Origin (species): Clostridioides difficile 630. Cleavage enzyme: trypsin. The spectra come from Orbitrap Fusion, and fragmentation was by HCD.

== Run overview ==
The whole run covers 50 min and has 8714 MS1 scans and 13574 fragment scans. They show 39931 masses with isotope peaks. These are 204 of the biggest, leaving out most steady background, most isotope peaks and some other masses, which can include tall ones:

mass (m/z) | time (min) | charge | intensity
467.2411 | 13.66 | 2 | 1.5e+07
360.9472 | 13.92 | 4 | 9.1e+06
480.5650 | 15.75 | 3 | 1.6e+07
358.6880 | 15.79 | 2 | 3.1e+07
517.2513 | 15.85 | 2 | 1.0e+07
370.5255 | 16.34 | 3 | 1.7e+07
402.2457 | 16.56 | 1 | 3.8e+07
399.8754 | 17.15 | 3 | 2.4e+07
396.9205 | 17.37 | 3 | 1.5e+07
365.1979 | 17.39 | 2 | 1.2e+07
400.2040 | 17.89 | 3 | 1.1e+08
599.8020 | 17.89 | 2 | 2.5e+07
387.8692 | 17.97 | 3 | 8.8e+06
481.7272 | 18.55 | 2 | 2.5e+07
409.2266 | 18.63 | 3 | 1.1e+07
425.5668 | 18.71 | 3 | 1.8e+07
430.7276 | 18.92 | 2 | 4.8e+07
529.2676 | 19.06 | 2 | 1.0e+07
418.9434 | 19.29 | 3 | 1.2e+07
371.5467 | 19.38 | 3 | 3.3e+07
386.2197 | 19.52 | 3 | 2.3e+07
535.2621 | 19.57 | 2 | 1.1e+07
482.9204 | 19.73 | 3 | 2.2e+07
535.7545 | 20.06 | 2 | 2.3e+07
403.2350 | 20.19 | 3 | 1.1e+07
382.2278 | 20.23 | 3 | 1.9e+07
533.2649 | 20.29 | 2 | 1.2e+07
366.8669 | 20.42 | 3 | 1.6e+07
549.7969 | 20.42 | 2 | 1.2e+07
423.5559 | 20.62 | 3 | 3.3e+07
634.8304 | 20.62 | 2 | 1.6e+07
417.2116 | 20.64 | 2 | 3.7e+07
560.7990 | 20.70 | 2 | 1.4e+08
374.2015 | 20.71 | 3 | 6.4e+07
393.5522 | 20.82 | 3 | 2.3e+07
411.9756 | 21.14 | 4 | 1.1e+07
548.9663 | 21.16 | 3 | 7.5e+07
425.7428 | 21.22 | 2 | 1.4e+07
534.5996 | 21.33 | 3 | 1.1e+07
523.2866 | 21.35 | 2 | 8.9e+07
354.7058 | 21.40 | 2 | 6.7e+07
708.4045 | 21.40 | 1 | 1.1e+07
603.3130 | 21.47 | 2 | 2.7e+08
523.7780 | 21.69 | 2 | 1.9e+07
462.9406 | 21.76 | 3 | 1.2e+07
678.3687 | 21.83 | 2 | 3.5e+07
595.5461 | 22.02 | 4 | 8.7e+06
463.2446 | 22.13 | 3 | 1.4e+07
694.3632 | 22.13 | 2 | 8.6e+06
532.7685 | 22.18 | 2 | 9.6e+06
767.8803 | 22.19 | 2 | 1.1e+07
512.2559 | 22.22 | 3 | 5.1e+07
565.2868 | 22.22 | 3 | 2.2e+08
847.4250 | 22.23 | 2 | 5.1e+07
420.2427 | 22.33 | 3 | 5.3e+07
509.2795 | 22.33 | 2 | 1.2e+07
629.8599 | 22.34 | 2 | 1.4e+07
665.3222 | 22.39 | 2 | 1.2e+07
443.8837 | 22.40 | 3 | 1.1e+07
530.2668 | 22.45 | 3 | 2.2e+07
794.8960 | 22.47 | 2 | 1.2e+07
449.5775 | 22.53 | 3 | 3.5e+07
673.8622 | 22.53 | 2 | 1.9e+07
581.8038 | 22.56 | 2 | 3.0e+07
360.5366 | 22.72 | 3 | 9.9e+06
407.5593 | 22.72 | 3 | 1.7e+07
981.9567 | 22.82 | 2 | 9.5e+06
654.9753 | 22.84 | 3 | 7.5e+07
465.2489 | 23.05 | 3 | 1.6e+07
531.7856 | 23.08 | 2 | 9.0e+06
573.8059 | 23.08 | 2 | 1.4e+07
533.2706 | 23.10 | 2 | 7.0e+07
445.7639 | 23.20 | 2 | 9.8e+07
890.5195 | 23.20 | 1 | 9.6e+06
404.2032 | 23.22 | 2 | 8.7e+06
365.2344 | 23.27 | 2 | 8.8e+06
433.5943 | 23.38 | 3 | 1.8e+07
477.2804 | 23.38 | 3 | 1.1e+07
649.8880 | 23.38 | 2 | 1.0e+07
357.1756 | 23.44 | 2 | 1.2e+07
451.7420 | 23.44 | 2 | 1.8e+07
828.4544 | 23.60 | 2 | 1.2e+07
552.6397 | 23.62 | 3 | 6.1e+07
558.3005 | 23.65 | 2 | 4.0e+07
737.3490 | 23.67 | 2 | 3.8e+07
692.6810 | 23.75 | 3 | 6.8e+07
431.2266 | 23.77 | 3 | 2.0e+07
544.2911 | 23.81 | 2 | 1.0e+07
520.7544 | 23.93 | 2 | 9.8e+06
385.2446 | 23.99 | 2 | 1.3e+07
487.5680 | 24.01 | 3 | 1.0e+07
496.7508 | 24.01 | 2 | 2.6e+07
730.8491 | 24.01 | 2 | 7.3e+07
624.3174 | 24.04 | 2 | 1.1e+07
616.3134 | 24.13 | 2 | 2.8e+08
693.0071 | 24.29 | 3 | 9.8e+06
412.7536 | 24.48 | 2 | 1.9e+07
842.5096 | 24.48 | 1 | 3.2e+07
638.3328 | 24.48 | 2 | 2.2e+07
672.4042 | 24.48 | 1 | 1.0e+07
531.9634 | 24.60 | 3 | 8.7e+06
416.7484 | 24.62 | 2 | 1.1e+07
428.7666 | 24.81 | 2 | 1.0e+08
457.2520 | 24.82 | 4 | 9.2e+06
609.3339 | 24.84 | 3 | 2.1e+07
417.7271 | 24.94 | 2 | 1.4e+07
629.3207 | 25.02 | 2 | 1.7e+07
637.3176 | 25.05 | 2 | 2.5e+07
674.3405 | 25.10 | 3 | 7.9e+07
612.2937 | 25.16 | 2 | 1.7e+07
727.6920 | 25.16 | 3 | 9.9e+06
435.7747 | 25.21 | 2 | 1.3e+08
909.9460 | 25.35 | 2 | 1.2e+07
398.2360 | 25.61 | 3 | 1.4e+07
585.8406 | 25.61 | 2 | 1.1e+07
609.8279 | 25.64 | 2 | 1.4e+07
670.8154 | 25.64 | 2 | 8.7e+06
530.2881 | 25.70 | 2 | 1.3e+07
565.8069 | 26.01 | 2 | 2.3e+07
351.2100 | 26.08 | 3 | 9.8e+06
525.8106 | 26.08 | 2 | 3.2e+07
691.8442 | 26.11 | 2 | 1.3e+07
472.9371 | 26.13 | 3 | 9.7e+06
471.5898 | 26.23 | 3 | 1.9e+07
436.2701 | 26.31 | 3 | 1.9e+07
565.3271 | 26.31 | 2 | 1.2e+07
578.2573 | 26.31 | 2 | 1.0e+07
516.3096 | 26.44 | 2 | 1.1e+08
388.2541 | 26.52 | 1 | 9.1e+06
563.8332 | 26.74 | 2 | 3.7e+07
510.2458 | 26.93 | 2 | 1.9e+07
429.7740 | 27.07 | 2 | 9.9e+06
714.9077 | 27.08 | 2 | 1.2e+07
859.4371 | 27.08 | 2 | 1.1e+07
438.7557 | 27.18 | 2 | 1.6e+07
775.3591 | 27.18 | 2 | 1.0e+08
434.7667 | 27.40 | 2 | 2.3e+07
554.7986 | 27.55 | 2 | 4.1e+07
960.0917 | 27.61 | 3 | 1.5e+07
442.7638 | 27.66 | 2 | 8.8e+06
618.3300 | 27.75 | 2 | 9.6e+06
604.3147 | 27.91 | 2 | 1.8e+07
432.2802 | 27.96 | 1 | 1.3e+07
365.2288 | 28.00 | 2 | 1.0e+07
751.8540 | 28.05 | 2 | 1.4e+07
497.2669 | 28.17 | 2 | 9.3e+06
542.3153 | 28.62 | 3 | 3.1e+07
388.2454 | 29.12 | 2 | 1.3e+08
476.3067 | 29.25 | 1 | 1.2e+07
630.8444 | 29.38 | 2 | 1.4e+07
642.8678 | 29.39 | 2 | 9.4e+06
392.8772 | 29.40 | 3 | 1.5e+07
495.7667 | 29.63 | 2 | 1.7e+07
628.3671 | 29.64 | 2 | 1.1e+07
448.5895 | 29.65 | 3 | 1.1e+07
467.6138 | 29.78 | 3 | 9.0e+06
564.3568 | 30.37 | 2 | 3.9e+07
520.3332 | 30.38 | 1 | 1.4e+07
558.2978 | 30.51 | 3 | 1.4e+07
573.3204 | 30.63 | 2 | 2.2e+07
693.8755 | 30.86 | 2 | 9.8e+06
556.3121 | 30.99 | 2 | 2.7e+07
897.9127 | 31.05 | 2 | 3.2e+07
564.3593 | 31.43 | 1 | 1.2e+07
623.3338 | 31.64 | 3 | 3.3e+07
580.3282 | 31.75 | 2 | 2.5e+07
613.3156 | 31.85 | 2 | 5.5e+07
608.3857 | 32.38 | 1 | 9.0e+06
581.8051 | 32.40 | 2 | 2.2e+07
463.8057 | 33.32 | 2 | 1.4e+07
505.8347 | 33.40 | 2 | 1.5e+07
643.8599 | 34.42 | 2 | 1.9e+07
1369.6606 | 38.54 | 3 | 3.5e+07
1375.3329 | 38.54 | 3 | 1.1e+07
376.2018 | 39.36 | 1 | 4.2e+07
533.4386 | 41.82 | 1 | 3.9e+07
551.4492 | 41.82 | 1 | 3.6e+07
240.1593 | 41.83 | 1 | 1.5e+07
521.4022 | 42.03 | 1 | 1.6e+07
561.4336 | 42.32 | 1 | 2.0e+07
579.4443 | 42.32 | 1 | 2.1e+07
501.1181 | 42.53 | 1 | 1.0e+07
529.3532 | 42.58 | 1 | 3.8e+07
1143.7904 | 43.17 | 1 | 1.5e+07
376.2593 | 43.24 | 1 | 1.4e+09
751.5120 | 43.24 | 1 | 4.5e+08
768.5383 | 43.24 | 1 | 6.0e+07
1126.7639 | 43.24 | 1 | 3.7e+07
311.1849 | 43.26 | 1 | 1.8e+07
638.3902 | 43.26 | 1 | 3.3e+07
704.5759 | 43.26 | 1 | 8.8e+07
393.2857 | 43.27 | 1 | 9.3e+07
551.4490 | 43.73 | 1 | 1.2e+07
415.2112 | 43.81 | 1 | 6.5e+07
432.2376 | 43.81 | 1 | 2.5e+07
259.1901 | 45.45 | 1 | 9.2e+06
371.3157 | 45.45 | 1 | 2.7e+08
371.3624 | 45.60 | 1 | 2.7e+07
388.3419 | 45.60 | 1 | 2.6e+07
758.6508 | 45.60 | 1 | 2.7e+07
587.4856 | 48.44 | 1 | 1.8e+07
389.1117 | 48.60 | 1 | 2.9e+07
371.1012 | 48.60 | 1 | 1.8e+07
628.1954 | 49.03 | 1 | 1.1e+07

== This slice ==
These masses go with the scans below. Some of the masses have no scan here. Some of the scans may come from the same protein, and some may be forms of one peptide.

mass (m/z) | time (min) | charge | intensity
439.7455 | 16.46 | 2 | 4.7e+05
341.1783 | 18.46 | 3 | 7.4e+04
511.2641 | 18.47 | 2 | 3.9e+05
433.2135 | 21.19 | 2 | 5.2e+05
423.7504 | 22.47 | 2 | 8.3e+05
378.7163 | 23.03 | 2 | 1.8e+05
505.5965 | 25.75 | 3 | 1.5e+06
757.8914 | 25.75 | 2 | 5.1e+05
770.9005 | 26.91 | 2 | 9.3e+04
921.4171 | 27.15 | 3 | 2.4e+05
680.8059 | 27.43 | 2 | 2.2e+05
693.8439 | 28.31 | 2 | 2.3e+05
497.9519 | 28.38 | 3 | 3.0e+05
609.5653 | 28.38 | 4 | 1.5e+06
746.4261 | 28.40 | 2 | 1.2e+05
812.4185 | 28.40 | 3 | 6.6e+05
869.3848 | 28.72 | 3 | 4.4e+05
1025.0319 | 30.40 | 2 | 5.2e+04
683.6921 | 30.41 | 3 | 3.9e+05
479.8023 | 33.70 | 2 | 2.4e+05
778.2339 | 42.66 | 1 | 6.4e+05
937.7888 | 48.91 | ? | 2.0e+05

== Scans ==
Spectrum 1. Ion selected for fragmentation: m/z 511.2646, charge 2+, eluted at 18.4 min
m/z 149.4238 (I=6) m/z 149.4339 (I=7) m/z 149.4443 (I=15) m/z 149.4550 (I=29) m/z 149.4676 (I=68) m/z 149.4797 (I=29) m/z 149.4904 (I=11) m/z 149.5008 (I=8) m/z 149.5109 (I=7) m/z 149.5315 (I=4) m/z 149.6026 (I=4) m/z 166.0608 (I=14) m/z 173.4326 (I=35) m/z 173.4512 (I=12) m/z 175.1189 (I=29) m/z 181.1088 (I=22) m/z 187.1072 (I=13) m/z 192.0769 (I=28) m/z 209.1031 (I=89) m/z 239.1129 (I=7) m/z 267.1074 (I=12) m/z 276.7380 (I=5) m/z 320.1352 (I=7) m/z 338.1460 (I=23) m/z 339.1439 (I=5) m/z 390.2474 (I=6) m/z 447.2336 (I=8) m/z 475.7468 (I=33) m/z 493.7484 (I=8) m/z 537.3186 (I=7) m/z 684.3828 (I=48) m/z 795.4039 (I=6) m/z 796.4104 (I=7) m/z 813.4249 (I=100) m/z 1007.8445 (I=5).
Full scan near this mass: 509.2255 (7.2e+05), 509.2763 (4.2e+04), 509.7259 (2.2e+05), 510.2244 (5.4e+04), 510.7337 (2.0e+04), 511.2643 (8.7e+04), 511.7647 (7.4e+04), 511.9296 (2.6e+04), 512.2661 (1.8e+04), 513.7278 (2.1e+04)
Possible sequences: {"AHEFFSKR": "99%"}
Marked peaks: y1 at 175.12, a2 at 181.11, b2 at 209.10, int(HE-CO) at 239.11, int(HE) at 267.11, b3-H2O at 320.14, b3 at 338.15, y3 at 390.25, y7 2+ at 475.75, y4 at 537.32, y5 at 684.38, y6 at 813.42

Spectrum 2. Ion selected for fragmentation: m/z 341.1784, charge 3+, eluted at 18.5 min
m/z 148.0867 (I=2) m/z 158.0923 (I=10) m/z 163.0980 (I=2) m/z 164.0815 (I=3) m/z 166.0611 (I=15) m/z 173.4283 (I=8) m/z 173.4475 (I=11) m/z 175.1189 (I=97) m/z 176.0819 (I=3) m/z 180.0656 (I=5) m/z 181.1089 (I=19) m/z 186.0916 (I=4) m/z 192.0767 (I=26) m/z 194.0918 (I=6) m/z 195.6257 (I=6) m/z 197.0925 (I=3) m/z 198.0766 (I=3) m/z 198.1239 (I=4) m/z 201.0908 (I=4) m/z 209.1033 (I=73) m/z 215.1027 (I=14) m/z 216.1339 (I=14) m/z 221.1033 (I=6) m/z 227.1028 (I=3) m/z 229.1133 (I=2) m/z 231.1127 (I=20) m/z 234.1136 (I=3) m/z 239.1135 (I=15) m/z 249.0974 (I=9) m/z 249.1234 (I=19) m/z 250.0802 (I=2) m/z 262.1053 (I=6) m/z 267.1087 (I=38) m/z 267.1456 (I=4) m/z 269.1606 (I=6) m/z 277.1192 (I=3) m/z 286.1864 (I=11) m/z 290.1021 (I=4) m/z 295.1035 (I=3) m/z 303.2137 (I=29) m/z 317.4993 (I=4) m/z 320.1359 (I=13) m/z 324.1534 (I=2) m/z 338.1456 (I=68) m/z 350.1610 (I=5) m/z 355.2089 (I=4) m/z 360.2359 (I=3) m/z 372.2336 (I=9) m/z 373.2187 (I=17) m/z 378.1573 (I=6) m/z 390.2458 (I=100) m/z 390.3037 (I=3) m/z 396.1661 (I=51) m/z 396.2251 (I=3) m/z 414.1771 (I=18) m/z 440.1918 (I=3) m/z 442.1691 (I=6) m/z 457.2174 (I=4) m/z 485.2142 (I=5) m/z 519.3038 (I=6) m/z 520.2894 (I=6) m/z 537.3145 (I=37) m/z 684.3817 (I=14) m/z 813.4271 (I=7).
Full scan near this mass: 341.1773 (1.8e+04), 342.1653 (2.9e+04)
Same neutral mass as scan 1, in a different charge state and at about the same time. Shared peaks include scan 1's b2, b3, y1, y3, y4, y5 and y6.
Possible sequences: {"AHEFFSKR": "99%"}
Marked peaks: y1-NH3 at 158.09, y1 at 175.12, a2 at 181.11, y3 2+ at 195.63, int(SK-H2O) at 198.12, b2 at 209.10, int(SK) at 216.13, int(HE-CO) at 239.11, int(HE-H2O) at 249.10, int(EF-CO) at 249.12, int(HE) at 267.11, y4 2+ at 269.16, int(EF) at 277.12, y2-NH3 at 286.19, y2 at 303.21, y7 3+ at 317.50, b3-H2O at 320.14, b3 at 338.15, y3-H2O at 372.23, y3-NH3 at 373.22, y3 at 390.25, int(HEF-H2O) at 396.17, int(HEF) at 414.18, a4 at 457.22, b4 at 485.21, y4-H2O at 519.30, y4-NH3 at 520.29, y4 at 537.31, y5 at 684.38, y6 at 813.43

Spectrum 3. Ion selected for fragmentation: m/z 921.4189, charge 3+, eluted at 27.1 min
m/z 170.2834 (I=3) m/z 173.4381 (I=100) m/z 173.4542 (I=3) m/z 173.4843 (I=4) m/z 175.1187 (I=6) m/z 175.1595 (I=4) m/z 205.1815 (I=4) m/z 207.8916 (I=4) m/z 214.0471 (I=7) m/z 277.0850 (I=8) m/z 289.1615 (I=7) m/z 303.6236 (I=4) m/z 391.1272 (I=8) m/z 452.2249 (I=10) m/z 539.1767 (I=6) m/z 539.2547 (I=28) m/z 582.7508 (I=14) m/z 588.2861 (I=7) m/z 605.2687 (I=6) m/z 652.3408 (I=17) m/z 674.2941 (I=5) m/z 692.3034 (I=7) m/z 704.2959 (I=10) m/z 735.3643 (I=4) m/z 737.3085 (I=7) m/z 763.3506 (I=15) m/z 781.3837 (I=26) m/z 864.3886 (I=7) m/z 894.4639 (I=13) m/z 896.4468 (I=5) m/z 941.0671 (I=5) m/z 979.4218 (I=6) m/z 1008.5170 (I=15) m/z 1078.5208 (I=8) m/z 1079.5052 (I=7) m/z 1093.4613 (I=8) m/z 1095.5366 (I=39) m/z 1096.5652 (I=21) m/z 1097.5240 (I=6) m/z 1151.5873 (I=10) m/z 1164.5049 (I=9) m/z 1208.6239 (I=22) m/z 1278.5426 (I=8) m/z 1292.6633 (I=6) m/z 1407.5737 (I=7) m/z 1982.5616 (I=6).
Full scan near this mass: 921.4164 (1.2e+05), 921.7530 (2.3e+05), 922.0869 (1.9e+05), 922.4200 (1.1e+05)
Possible sequences: {"RTAM[Oxidation]ESATDNANEM[Oxidation]LSNLELSYNR": "99%"}
Marked peaks: y1 at 175.12, int(M[Oxidation]E) at 277.09, y2 at 289.16, int(NEM[Oxidation]) at 391.13, y3 at 452.22, y4 at 539.25, b11 2+ at 582.75, b5 at 605.27, y5 at 652.34, b6-H2O at 674.29, b6 at 692.30, b13 2+ at 704.30, b7 at 763.35, y6 at 781.38, b8 at 864.39, y7 at 894.46, b9 at 979.42, y8 at 1008.52, y9-NH3 at 1078.52, y19 2+ at 1079.51, b10 at 1093.46, y9 at 1095.54, b11 at 1164.50, y10 at 1208.62, b12 at 1278.54, b13 at 1407.57

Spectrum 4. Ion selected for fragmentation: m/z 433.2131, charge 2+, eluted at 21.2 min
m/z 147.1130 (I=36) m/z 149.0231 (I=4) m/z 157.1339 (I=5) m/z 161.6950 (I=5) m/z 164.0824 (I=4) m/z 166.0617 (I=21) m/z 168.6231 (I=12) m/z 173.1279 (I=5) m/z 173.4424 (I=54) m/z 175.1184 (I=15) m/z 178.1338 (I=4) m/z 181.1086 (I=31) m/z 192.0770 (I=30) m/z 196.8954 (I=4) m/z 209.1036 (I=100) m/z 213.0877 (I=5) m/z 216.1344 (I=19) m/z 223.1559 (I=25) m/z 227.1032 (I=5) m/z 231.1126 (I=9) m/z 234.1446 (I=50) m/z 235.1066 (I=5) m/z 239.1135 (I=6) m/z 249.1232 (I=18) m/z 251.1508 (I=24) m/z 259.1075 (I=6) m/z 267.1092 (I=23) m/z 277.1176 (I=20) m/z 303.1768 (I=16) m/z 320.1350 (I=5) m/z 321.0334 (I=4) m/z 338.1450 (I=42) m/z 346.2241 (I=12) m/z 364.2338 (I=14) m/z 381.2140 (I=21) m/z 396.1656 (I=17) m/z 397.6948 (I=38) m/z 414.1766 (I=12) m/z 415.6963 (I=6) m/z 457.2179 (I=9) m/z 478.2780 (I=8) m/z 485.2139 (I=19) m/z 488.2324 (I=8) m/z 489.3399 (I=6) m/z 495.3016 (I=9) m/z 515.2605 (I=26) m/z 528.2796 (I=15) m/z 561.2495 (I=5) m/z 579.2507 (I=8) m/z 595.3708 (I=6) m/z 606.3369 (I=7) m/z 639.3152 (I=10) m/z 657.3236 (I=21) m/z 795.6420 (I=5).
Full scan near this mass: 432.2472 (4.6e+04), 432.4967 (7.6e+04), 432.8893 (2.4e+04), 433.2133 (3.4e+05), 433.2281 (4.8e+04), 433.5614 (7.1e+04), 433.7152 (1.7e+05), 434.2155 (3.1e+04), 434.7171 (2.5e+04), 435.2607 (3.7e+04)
Against scan 2, this peptide measures about 156.10 Da lighter. The peaks in common include that scan's b2, b3 and b4. Shifted by that mass: that scan's y2 to 147.11 (y1 here), y3 to 234.14 (y2 here), y4 to 381.21 (y3 here), y5 to 528.28 (y4 here), y6 to 657.32 (y5 here).
Possible sequences: {"AHEFFSK": "99%"}
Marked peaks: y1 at 147.11, a2 at 181.11, b2 at 209.10, y2-H2O at 216.13, y2 at 234.14, int(FS) at 235.11, int(HE-CO) at 239.11, int(EF-CO) at 249.12, int(EF-H2O) at 259.11, int(HE) at 267.11, int(EF) at 277.12, b3-H2O at 320.14, b3 at 338.15, y3 at 381.21, int(HEF-H2O) at 396.17, y6 2+ at 397.69, int(HEF) at 414.18, a4 at 457.22, b4 at 485.21, y4 at 528.28, int(HEFF) at 561.25, y5-H2O at 639.32, y5 at 657.32

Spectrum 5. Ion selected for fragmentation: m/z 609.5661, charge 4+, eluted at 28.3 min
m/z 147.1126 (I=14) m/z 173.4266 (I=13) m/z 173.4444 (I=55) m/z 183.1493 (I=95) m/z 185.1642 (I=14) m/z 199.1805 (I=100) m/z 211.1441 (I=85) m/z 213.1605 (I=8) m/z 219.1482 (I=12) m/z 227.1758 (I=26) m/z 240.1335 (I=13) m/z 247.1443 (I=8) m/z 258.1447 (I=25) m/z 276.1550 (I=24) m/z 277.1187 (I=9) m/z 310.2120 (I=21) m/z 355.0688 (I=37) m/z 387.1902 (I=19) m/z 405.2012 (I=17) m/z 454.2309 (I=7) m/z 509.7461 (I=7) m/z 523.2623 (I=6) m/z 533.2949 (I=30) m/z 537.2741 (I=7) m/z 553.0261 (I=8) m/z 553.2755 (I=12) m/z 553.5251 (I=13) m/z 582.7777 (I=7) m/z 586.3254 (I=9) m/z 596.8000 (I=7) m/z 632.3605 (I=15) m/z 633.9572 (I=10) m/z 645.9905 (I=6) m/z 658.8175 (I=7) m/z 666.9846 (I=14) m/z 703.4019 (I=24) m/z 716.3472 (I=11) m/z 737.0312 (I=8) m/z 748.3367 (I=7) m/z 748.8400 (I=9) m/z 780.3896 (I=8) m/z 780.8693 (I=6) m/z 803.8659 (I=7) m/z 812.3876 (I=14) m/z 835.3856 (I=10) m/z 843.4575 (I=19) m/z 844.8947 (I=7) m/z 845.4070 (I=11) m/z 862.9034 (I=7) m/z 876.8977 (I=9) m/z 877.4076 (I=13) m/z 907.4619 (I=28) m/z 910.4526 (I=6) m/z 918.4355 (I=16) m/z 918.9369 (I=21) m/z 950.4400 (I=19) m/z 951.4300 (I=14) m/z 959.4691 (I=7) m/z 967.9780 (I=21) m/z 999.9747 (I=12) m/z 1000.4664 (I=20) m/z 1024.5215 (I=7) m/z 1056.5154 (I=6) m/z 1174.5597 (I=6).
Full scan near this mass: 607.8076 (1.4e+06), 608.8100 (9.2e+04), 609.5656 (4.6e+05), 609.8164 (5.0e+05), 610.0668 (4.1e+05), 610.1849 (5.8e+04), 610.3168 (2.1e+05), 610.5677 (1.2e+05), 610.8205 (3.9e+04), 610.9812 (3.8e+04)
Possible sequences: {"LLPLVFEKDTDEQGM[Oxidation]AVKEEK": "99%"}
Marked peaks: y1 at 147.11, int(LP-CO) at 183.15, int(LV-CO) at 185.16, a2 at 199.18, int(LP) at 211.14, int(LV) at 213.16, int(VF-CO) at 219.15, b2 at 227.18, int(VF) at 247.14, y2-H2O at 258.14, y2 at 276.16, int(FE) at 277.12, int(PLV) at 310.21, y3-H2O at 387.19, y3 at 405.20, y8 2+ at 454.23, y9-NH3 2+ at 509.75, y4 at 533.29, y19 4+ at 553.03, y19 4+ isotope at 553.28, y19 4+ 2nd isotope at 553.53, y10 2+ at 582.78, int(PLVFE) at 586.33, y5 at 632.36, y16 3+ at 633.96, y17 3+ at 666.98, y6 at 703.40, y19 3+ at 737.03, y13 2+ at 748.34, y13 2+ isotope at 748.84, y14-NH3 2+ at 803.87, y14 2+ at 812.39, y8-CH4SO at 843.46, y15 2+ at 876.90, y8 at 907.46, y16-CH4SO 2+ at 918.44, y16-CH4SO 2+ isotope at 918.94, y16 2+ at 950.44, y17-CH4SO 2+ at 967.98, y17 2+ at 999.97, y18-CH4SO 2+ at 1024.52, y18 2+ at 1056.52

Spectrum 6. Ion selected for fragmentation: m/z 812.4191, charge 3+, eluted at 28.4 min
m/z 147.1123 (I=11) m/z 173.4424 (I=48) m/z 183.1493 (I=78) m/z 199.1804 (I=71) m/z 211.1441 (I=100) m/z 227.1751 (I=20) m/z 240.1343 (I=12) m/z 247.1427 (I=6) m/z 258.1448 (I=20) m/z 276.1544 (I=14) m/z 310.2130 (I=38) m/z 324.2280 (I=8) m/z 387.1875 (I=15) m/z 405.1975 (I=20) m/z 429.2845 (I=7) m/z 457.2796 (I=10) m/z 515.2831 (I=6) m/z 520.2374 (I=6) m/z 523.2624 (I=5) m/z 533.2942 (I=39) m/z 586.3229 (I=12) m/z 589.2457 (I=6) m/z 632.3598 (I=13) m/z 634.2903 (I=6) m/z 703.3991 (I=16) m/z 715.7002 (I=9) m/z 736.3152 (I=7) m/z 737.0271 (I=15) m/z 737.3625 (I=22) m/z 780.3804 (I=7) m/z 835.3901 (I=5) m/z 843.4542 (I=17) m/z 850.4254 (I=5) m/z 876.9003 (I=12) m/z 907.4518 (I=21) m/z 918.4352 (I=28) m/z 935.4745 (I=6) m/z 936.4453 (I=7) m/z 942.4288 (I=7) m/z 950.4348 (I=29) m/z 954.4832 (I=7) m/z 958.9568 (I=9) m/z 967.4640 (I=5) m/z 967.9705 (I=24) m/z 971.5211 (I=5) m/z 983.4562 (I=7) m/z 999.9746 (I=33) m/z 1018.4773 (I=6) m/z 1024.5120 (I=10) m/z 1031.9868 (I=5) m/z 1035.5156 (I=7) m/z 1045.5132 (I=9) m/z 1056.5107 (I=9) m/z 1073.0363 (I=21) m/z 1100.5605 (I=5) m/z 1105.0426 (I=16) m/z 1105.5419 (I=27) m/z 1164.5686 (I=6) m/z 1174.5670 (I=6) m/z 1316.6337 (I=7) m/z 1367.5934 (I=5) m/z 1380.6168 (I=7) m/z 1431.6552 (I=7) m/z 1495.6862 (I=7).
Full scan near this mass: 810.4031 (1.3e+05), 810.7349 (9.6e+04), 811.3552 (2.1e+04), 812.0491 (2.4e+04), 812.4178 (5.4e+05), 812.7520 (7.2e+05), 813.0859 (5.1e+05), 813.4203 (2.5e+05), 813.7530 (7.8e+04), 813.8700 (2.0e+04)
The same neutral mass as scan 5, in a different charge state and at about the same time. Shared peaks include scan 5's y5, y6, y8, y15 2+, y16 2+, y17 2+, y18 2+ and y19 3+.
Possible sequences: {"LLPLVFEKDTDEQGM[Oxidation]AVKEEK": "99%"}
Marked peaks: y1 at 147.11, a2 at 199.18, b2 at 227.18, y2-H2O at 258.14, y2 at 276.15, int(PLV) at 310.21, b3 at 324.23, y3-H2O at 387.19, y3 at 405.20, int(PLVF) at 457.28, y4-H2O at 515.28, int(FEKD) at 520.24, y4 at 533.29, int(PLVFE) at 586.32, y5 at 632.36, y6 at 703.40, y19 3+ at 737.03, y19 3+ isotope at 737.36, y8-CH4SO at 843.45, y7 at 850.43, y15 2+ at 876.90, y8 at 907.45, y16-CH4SO 2+ at 918.44, y16 2+ at 950.43, y17-CH4SO 2+ at 967.97, y9-CH4SO at 971.52, y17 2+ at 999.97, y9-NH3 at 1018.48, y18-CH4SO 2+ at 1024.51, y9 at 1035.52, y18 2+ at 1056.51, y19-CH4SO 2+ at 1073.04, y10-CH4SO at 1100.56, y19 2+ at 1105.04, y19 2+ isotope at 1105.54, y10 at 1164.57, y12-CH4SO at 1316.63, y12 at 1380.62, y13-CH4SO at 1431.66

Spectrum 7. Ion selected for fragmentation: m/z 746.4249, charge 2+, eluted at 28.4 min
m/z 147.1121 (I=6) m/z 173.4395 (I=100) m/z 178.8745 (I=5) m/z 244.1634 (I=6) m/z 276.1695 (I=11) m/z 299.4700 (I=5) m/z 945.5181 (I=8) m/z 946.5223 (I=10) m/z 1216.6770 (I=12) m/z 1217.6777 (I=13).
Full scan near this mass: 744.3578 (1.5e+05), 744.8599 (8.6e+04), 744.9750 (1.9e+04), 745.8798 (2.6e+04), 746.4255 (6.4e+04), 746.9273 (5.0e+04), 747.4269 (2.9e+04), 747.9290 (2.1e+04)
Possible sequences: {"FKSALSQEVEILK": "90%"}
Marked peaks: y1 at 147.11, b2 at 276.17, y8 at 945.52, y11 at 1216.68, y11 isotope at 1217.68

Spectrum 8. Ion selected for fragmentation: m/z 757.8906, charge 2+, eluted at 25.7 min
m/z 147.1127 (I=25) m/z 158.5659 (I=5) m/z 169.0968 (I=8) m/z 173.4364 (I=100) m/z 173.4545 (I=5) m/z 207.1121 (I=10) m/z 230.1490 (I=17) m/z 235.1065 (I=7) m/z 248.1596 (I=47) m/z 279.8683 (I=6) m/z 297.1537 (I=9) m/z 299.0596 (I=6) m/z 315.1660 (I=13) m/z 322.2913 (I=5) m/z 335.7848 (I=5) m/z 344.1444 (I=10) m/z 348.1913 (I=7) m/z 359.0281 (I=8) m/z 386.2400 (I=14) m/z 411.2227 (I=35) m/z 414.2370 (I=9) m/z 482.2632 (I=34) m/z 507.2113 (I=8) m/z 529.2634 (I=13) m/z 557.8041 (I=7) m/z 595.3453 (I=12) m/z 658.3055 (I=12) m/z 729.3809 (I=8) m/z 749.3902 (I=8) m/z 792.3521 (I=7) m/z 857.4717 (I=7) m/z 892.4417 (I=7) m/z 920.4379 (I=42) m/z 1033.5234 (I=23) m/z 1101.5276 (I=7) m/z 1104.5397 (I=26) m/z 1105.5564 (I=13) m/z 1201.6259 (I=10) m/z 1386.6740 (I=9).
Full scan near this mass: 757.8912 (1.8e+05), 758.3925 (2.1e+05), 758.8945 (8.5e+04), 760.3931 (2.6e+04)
Possible sequences: {"KGEVDEVYIAYTK": "99%"}
Marked peaks: y1 at 147.11, b2-NH3 at 169.10, int(AY-CO) at 207.11, y2-H2O at 230.15, int(AY) at 235.11, y2 at 248.16, b3-H2O at 297.15, b3 at 315.17, int(EVD) at 344.14, int(YIA) at 348.19, a4 at 386.24, y3 at 411.22, b4 at 414.24, y4 at 482.26, int(DEVY) at 507.21, b5 at 529.26, y5 at 595.35, b6 at 658.31, prec-NH3 2+ at 749.39, y7 at 857.47, a8 at 892.44, b8 at 920.44, b9 at 1033.52, y9 at 1101.53, b10 at 1104.54, y12 at 1386.67

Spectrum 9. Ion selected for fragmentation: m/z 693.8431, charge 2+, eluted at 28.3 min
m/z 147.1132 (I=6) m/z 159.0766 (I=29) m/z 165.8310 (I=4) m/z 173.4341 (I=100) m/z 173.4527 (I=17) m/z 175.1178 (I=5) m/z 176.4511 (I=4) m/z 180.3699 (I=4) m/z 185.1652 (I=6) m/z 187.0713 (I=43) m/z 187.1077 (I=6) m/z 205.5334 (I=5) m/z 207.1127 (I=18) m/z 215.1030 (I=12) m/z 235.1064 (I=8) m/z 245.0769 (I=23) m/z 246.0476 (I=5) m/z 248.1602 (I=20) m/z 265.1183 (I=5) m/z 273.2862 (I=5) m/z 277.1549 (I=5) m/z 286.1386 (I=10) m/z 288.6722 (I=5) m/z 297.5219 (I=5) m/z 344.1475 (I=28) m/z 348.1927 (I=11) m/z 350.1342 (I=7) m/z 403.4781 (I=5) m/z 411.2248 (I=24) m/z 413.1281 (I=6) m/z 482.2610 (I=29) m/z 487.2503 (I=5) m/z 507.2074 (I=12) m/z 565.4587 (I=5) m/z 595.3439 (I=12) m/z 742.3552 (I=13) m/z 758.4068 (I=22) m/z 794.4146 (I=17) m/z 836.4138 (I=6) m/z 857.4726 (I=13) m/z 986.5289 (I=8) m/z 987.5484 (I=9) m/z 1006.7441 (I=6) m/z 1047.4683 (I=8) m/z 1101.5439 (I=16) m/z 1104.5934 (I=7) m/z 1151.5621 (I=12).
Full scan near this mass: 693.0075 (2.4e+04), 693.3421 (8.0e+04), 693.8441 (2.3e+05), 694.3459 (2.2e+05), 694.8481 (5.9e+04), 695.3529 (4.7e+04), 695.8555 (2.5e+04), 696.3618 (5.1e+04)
Relative to scan 8, this peptide measures about 128.09 Da lighter. Recurring here: that scan's y1, y2, y3, y4, y5, y7 and y9. Shifted by that mass: that scan's b3 to 187.07 (b2 here), b4 to 286.14 (b3 here).
Possible sequences: {"GEVDEVYIAYTK": "99%"}
Marked peaks: y1 at 147.11, a2 at 159.08, b2 at 187.07, y2 at 248.16, b3 at 286.14, int(EVD) at 344.15, int(YIA) at 348.19, y3 at 411.22, y4 at 482.26, int(DEVY) at 507.21, y5 at 595.34, y6 at 758.41, y7 at 857.47, y9 at 1101.54

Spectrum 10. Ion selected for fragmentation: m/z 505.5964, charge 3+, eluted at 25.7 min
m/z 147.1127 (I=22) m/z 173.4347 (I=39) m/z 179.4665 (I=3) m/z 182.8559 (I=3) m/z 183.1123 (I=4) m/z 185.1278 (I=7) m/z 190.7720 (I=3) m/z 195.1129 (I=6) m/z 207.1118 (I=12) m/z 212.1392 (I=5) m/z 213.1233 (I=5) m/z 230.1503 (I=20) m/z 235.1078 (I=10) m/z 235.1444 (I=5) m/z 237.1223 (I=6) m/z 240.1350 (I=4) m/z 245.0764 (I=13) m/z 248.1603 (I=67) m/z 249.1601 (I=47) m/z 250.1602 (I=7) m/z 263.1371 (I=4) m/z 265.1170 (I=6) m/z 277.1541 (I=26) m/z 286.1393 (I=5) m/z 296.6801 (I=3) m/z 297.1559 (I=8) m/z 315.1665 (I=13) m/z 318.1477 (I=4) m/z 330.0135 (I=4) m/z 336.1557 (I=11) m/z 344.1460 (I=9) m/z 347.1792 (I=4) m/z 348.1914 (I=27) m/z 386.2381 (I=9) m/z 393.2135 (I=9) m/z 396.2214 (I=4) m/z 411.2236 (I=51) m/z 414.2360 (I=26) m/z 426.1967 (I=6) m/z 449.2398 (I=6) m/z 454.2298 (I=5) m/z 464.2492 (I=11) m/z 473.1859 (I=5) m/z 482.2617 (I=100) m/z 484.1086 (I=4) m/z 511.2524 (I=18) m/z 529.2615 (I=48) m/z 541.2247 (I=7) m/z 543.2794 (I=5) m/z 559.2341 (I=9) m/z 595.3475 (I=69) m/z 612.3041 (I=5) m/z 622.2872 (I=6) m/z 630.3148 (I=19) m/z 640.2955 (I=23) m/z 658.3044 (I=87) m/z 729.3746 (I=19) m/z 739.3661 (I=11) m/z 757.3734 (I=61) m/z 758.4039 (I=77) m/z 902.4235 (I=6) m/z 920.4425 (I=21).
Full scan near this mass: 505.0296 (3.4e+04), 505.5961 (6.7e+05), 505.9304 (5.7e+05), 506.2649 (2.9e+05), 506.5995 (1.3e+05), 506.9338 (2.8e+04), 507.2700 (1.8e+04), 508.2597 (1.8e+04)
Same neutral mass as scan 8, at another charge and at about the same time. Recurring here: that scan's b5, b6, b8, y1, y2, y3, y4 and y5.
Possible sequences: {"KGEVDEVYIAYTK": "99%"}
Marked peaks: y1 at 147.11, int(IA) at 185.13, int(AY-CO) at 207.11, y2-H2O at 230.15, int(AY) at 235.11, int(VY-CO) at 235.14, int(YT-CO) at 237.12, int(DE) at 245.08, y2 at 248.16, int(YI-CO) at 249.16, int(VY) at 263.14, int(YT) at 265.12, int(YI) at 277.15, int(GEV) at 286.14, b3-H2O at 297.16, b3 at 315.17, int(AYT-H2O) at 318.15, int(AYT) at 336.16, int(EVD) at 344.15, int(YIA) at 348.19, a4 at 386.24, y3-H2O at 393.21, b4-H2O at 396.22, y3 at 411.22, b4 at 414.24, int(IAYT) at 449.24, y4-H2O at 464.25, int(EVDE) at 473.19, y4 at 482.26, b5-H2O at 511.25, b5 at 529.26, y5 at 595.35, b6-H2O at 640.30, b6 at 658.30, a7 at 729.37, b7-H2O at 739.37, b7 at 757.37, y6 at 758.40, b8-H2O at 902.42, b8 at 920.44

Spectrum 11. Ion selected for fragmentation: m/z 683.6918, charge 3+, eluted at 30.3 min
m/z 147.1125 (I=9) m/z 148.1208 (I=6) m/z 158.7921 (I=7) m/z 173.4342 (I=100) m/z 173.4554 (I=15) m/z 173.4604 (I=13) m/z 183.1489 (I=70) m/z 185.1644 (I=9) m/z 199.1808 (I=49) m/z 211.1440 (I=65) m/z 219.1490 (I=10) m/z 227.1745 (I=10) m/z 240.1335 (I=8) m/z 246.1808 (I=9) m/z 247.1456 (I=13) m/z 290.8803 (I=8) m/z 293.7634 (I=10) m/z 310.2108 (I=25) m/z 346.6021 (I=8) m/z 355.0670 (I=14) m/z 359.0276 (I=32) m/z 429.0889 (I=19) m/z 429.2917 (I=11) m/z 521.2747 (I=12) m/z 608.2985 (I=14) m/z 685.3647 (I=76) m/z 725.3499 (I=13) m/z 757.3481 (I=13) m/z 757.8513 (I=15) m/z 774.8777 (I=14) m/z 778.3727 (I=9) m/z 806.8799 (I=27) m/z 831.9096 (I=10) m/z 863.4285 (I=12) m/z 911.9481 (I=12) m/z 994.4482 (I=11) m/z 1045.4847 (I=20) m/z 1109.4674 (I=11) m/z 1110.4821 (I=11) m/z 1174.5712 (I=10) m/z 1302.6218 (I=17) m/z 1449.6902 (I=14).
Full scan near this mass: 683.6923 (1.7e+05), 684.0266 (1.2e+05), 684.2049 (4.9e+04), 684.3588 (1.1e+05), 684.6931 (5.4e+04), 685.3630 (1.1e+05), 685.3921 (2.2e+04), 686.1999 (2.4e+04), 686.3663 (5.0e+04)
Against scan 5, this peptide measures about 386.18 Da lighter. Shared peaks include scan 5's b2 and y1. Moved by the same mass, divided by the ion's charge: scan 5's y5 to 246.18 (y2 here), y8 to 521.27 (y5 here), y16 2+ to 757.35 (y13 2+ here), y17 2+ to 806.88 (y14 2+ here), y18 2+ to 863.43 (y15 2+ here).
Possible sequences: {"LLPLVFEKDTDEQGM[Oxidation]AVK": "99%"}
Marked peaks: y1 at 147.11, a2 at 199.18, b2 at 227.17, y2 at 246.18, int(PLV) at 310.21, y5 at 521.27, y16 3+ at 608.30, y13-CH4SO 2+ at 725.35, y13 2+ at 757.35, y13 2+ isotope at 757.85, y14-CH4SO 2+ at 774.88, y7 at 778.37, y14 2+ at 806.88, y15 2+ at 863.43, y16 2+ at 911.95, y9 at 994.45, y10-CH4SO at 1045.48, y10 at 1109.47, y12-CH4SO at 1302.62, y13-CH4SO at 1449.69

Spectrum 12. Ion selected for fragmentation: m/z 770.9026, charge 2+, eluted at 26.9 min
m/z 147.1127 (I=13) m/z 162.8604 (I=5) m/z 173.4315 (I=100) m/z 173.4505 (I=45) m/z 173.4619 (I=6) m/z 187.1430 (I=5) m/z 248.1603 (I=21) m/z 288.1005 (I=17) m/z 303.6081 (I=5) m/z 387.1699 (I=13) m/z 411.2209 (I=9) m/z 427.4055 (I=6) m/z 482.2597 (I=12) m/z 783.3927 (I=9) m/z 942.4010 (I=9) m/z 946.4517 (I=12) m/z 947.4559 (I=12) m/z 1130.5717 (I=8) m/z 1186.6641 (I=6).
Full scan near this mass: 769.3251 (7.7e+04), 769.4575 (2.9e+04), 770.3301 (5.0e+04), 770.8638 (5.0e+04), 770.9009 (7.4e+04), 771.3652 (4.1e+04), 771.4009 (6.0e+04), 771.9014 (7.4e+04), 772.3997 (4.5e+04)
Relative to scan 10, the neutral mass is about 26.02 Da heavier. Recurring here: scan 10's y1, y2, y3 and y4. Moved by the same mass: that scan's b7 to 783.39, b8 to 946.45.
Possible sequences: {"[Delta:H(2)C(2)]-KGEVDEVYIAYTK": "65%", "something else": "35%"}
Marked peaks: y1 at 147.11, y2 at 248.16, y3 at 411.22, y4 at 482.26, b7 at 783.39, b8 at 946.45, b8 isotope at 947.46, b10 at 1130.57

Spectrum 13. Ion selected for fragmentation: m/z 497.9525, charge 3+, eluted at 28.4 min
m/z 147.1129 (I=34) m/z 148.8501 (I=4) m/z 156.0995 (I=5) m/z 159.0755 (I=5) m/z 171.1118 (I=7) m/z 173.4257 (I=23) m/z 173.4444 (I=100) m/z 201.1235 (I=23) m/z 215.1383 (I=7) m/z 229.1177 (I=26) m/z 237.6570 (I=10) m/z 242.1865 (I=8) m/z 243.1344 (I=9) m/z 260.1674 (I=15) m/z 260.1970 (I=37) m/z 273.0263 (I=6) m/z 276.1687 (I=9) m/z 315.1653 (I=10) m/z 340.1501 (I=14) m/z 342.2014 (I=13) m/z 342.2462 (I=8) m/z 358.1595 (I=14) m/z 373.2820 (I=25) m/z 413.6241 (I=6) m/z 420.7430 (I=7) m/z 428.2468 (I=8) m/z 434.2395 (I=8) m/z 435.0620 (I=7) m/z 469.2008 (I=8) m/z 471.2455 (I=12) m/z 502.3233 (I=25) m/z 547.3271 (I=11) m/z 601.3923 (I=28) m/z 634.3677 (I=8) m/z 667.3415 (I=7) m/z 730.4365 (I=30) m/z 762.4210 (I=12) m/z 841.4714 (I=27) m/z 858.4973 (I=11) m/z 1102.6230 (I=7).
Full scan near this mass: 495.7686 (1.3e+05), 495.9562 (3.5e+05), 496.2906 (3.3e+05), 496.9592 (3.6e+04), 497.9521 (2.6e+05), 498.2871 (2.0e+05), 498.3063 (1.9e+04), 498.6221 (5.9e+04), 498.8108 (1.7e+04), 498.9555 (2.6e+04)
Possible sequences: {"FKSALSQEVEILK": "99%"}
Marked peaks: y1 at 147.11, int(SA) at 159.08, int(LS) at 201.12, int(EI-CO) at 215.14, int(EV) at 229.12, y2-H2O at 242.19, int(EI) at 243.13, y2 at 260.20, b2 at 276.17, int(EVE-H2O) at 340.15, int(VEI) at 342.20, int(EVE) at 358.16, y3 at 373.28, y7-H2O 2+ at 420.74, b4 at 434.24, int(EVEI) at 471.25, y4 at 502.32, b5 at 547.33, y5 at 601.39, y6 at 730.44, b7 at 762.42, y7-NH3 at 841.47, y7 at 858.50

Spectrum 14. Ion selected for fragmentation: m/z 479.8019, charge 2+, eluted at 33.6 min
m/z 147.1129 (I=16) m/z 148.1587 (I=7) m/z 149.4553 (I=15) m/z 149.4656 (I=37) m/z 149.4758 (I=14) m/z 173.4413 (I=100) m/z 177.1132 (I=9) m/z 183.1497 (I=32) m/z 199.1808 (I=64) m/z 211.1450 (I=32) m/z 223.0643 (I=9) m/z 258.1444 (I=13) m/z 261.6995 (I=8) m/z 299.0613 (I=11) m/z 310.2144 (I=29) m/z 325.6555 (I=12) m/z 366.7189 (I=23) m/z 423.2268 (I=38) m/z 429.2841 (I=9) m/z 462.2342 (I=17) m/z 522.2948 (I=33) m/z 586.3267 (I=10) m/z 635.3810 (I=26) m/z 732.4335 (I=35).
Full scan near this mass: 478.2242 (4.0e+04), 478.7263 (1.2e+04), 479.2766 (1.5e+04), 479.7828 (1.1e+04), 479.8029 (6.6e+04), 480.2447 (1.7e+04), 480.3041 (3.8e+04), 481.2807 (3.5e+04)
Possible sequences: {"LLPLVFEK": "99%"}
Marked peaks: y1 at 147.11, int(LP-CO) at 183.15, a2 at 199.18, int(LP) at 211.15, y2-H2O at 258.14, int(PLV) at 310.21, y6 2+ at 366.72, y3 at 423.23, y4 at 522.29, int(PLVFE) at 586.33, y5 at 635.38, y6 at 732.43

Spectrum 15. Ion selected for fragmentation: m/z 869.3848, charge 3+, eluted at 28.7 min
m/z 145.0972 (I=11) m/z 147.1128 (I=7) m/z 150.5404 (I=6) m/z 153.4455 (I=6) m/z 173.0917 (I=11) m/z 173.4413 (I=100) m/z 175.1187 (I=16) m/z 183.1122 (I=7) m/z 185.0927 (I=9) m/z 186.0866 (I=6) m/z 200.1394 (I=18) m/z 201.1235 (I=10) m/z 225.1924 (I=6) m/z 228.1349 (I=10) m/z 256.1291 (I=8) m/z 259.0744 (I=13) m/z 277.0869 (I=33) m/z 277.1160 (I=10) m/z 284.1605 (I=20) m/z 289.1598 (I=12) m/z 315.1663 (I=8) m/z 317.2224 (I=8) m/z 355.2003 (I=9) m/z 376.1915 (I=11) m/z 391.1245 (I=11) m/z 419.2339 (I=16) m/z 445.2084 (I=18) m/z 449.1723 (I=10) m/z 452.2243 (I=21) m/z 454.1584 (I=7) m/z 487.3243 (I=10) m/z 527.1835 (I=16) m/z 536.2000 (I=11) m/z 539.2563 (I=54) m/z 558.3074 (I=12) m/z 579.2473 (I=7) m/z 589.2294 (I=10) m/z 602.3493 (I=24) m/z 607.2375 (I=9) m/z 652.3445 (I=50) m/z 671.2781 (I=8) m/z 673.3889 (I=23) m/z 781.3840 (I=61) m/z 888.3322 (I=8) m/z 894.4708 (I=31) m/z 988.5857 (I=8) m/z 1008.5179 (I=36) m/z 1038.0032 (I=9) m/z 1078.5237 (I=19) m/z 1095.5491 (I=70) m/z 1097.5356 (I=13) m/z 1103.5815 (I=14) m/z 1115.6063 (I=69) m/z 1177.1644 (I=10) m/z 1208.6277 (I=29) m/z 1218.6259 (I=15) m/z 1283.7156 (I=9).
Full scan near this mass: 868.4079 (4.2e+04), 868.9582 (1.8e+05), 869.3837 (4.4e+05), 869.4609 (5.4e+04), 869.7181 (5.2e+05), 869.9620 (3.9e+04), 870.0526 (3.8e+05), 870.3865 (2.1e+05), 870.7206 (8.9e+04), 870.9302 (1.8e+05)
Compared with scan 3, this peptide measures about 156.10 Da lighter. Recurring here: that scan's y3, y4, y5, y6, y7, y8, y9 and y10. Moved by the same mass: scan 3's b5 to 449.17 (b4 here), b6 to 536.20 (b5 here), b7 to 607.24 (b6 here).
Possible sequences: {"TAM[Oxidation]ESATDNANEM[Oxidation]LSNLELSYNR": "99%"}
Marked peaks: a2 at 145.10, b2 at 173.09, y1 at 175.12, int(LS-H2O) at 183.11, int(NA) at 186.09, int(NL-CO) at 200.14, int(LS) at 201.12, int(NL) at 228.13, b3-CH4SO at 256.13, int(M[Oxidation]E-H2O) at 259.07, int(M[Oxidation]E) at 277.09, y2 at 289.16, int(LSN) at 315.17, b4 at 449.17, y3 at 452.22, b5 at 536.20, y4 at 539.26, a6 at 579.25, b6-H2O at 589.23, b6 at 607.24, y5 at 652.34, y6 at 781.38, y7 at 894.47, y8 at 1008.52, y9-NH3 at 1078.52, y9 at 1095.55, y10 at 1208.63

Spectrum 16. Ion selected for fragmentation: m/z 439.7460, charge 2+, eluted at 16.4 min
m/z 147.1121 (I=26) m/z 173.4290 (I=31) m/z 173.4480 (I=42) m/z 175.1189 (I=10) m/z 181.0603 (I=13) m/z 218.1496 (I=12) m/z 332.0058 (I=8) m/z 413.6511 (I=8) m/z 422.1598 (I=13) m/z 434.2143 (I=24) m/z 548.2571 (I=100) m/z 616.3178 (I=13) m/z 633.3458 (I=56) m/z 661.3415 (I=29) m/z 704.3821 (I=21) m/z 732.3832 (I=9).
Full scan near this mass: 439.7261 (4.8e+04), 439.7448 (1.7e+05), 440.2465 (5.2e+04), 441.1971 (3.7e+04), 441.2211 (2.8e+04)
Possible sequences: {"RNYNIAK": "95%"}
Marked peaks: y1 at 147.11, y2 at 218.15, b3 at 434.21, b4 at 548.26, a5 at 633.35, b5 at 661.34, a6 at 704.38, b6 at 732.38

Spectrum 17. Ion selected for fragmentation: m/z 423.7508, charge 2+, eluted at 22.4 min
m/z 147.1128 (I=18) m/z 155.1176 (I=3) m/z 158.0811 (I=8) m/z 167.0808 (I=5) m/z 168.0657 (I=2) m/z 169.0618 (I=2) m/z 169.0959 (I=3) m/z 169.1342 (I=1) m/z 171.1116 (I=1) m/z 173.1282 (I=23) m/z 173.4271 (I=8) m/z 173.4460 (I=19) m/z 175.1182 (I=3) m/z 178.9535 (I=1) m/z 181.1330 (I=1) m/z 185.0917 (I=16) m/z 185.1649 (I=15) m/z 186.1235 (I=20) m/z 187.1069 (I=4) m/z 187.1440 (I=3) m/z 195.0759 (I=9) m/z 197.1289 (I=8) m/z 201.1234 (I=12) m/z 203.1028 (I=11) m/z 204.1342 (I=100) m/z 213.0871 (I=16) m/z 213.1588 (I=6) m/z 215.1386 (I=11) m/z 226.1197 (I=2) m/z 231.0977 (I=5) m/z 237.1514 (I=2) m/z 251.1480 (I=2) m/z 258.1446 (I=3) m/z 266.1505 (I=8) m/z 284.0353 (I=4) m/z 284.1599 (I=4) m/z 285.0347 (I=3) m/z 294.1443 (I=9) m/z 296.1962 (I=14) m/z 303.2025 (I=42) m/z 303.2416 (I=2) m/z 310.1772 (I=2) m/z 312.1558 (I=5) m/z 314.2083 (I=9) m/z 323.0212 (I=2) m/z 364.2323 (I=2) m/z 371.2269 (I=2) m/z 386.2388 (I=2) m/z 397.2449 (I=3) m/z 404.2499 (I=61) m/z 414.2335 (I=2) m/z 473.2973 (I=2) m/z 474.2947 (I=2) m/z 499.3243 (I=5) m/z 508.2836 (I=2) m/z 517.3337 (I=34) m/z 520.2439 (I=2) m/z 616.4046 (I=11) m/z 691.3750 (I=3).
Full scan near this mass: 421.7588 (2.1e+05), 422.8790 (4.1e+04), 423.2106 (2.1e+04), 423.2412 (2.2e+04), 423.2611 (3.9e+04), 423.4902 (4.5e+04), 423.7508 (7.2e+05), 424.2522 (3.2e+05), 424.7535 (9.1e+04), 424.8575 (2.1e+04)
Possible sequences: {"ETVITVGK": "99%"}
Marked peaks: y1 at 147.11, int(TV-CO) at 173.13, int(VI-CO) at 185.16, y2-H2O at 186.12, y2-NH3 at 187.11, int(IT-CO) at 187.14, int(IT-H2O) at 197.13, int(TV) at 201.12, a2 at 203.10, y2 at 204.13, b2-H2O at 213.09, int(VI) at 213.16, int(IT) at 215.14, b2 at 231.10, int(TVG) at 258.14, int(TVI-H2O) at 296.20, y3 at 303.20, b3-H2O at 312.16, int(TVI) at 314.21, int(ITVG) at 371.23, y4-H2O at 386.24, y4 at 404.25, y5-H2O at 499.32, y5 at 517.33, y6 at 616.40

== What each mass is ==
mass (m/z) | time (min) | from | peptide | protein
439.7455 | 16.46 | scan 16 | RNYNIAK | atpG
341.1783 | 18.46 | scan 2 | AHEFFSKR | atpG
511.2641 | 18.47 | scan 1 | AHEFFSKR | atpG
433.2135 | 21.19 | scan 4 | AHEFFSK | atpG
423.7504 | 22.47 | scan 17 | ETVITVGK | atpG
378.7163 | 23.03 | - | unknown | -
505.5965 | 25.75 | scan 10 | KGEVDEVYIAYTK | atpG
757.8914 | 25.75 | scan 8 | KGEVDEVYIAYTK | atpG
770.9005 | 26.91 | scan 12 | [Delta:H(2)C(2)]-KGEVDEVYIAYTK (uncertain) | atpG, if the peptide is right
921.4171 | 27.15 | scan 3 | RTAM[Oxidation]ESATDNANEM[Oxidation]LSNLELSYNR | atpG
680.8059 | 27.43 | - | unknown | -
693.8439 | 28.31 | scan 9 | GEVDEVYIAYTK | atpG
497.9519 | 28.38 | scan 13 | FKSALSQEVEILK | atpG
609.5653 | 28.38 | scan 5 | LLPLVFEKDTDEQGM[Oxidation]AVKEEK | atpG
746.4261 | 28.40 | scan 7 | FKSALSQEVEILK | atpG
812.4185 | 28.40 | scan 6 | LLPLVFEKDTDEQGM[Oxidation]AVKEEK | atpG
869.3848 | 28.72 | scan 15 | TAM[Oxidation]ESATDNANEM[Oxidation]LSNLELSYNR | atpG
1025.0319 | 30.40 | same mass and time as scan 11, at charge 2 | LLPLVFEKDTDEQGM[Oxidation]AVK | atpG
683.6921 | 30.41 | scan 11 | LLPLVFEKDTDEQGM[Oxidation]AVK | atpG
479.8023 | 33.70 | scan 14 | LLPLVFEK | atpG
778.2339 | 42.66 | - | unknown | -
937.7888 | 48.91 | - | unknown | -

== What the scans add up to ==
- Scans 1, 2, 3, 4, 5, 6, 7, 8, 9, 10, 11, 13, 14, 15, 16 and 17: 12 peptides of ATP synthase gamma chain (atpG, Q180W7). These scans cover residues 110-117, 119-132, 158-204 and 248-271 of its 292 residues. Scan 12 may belong here too.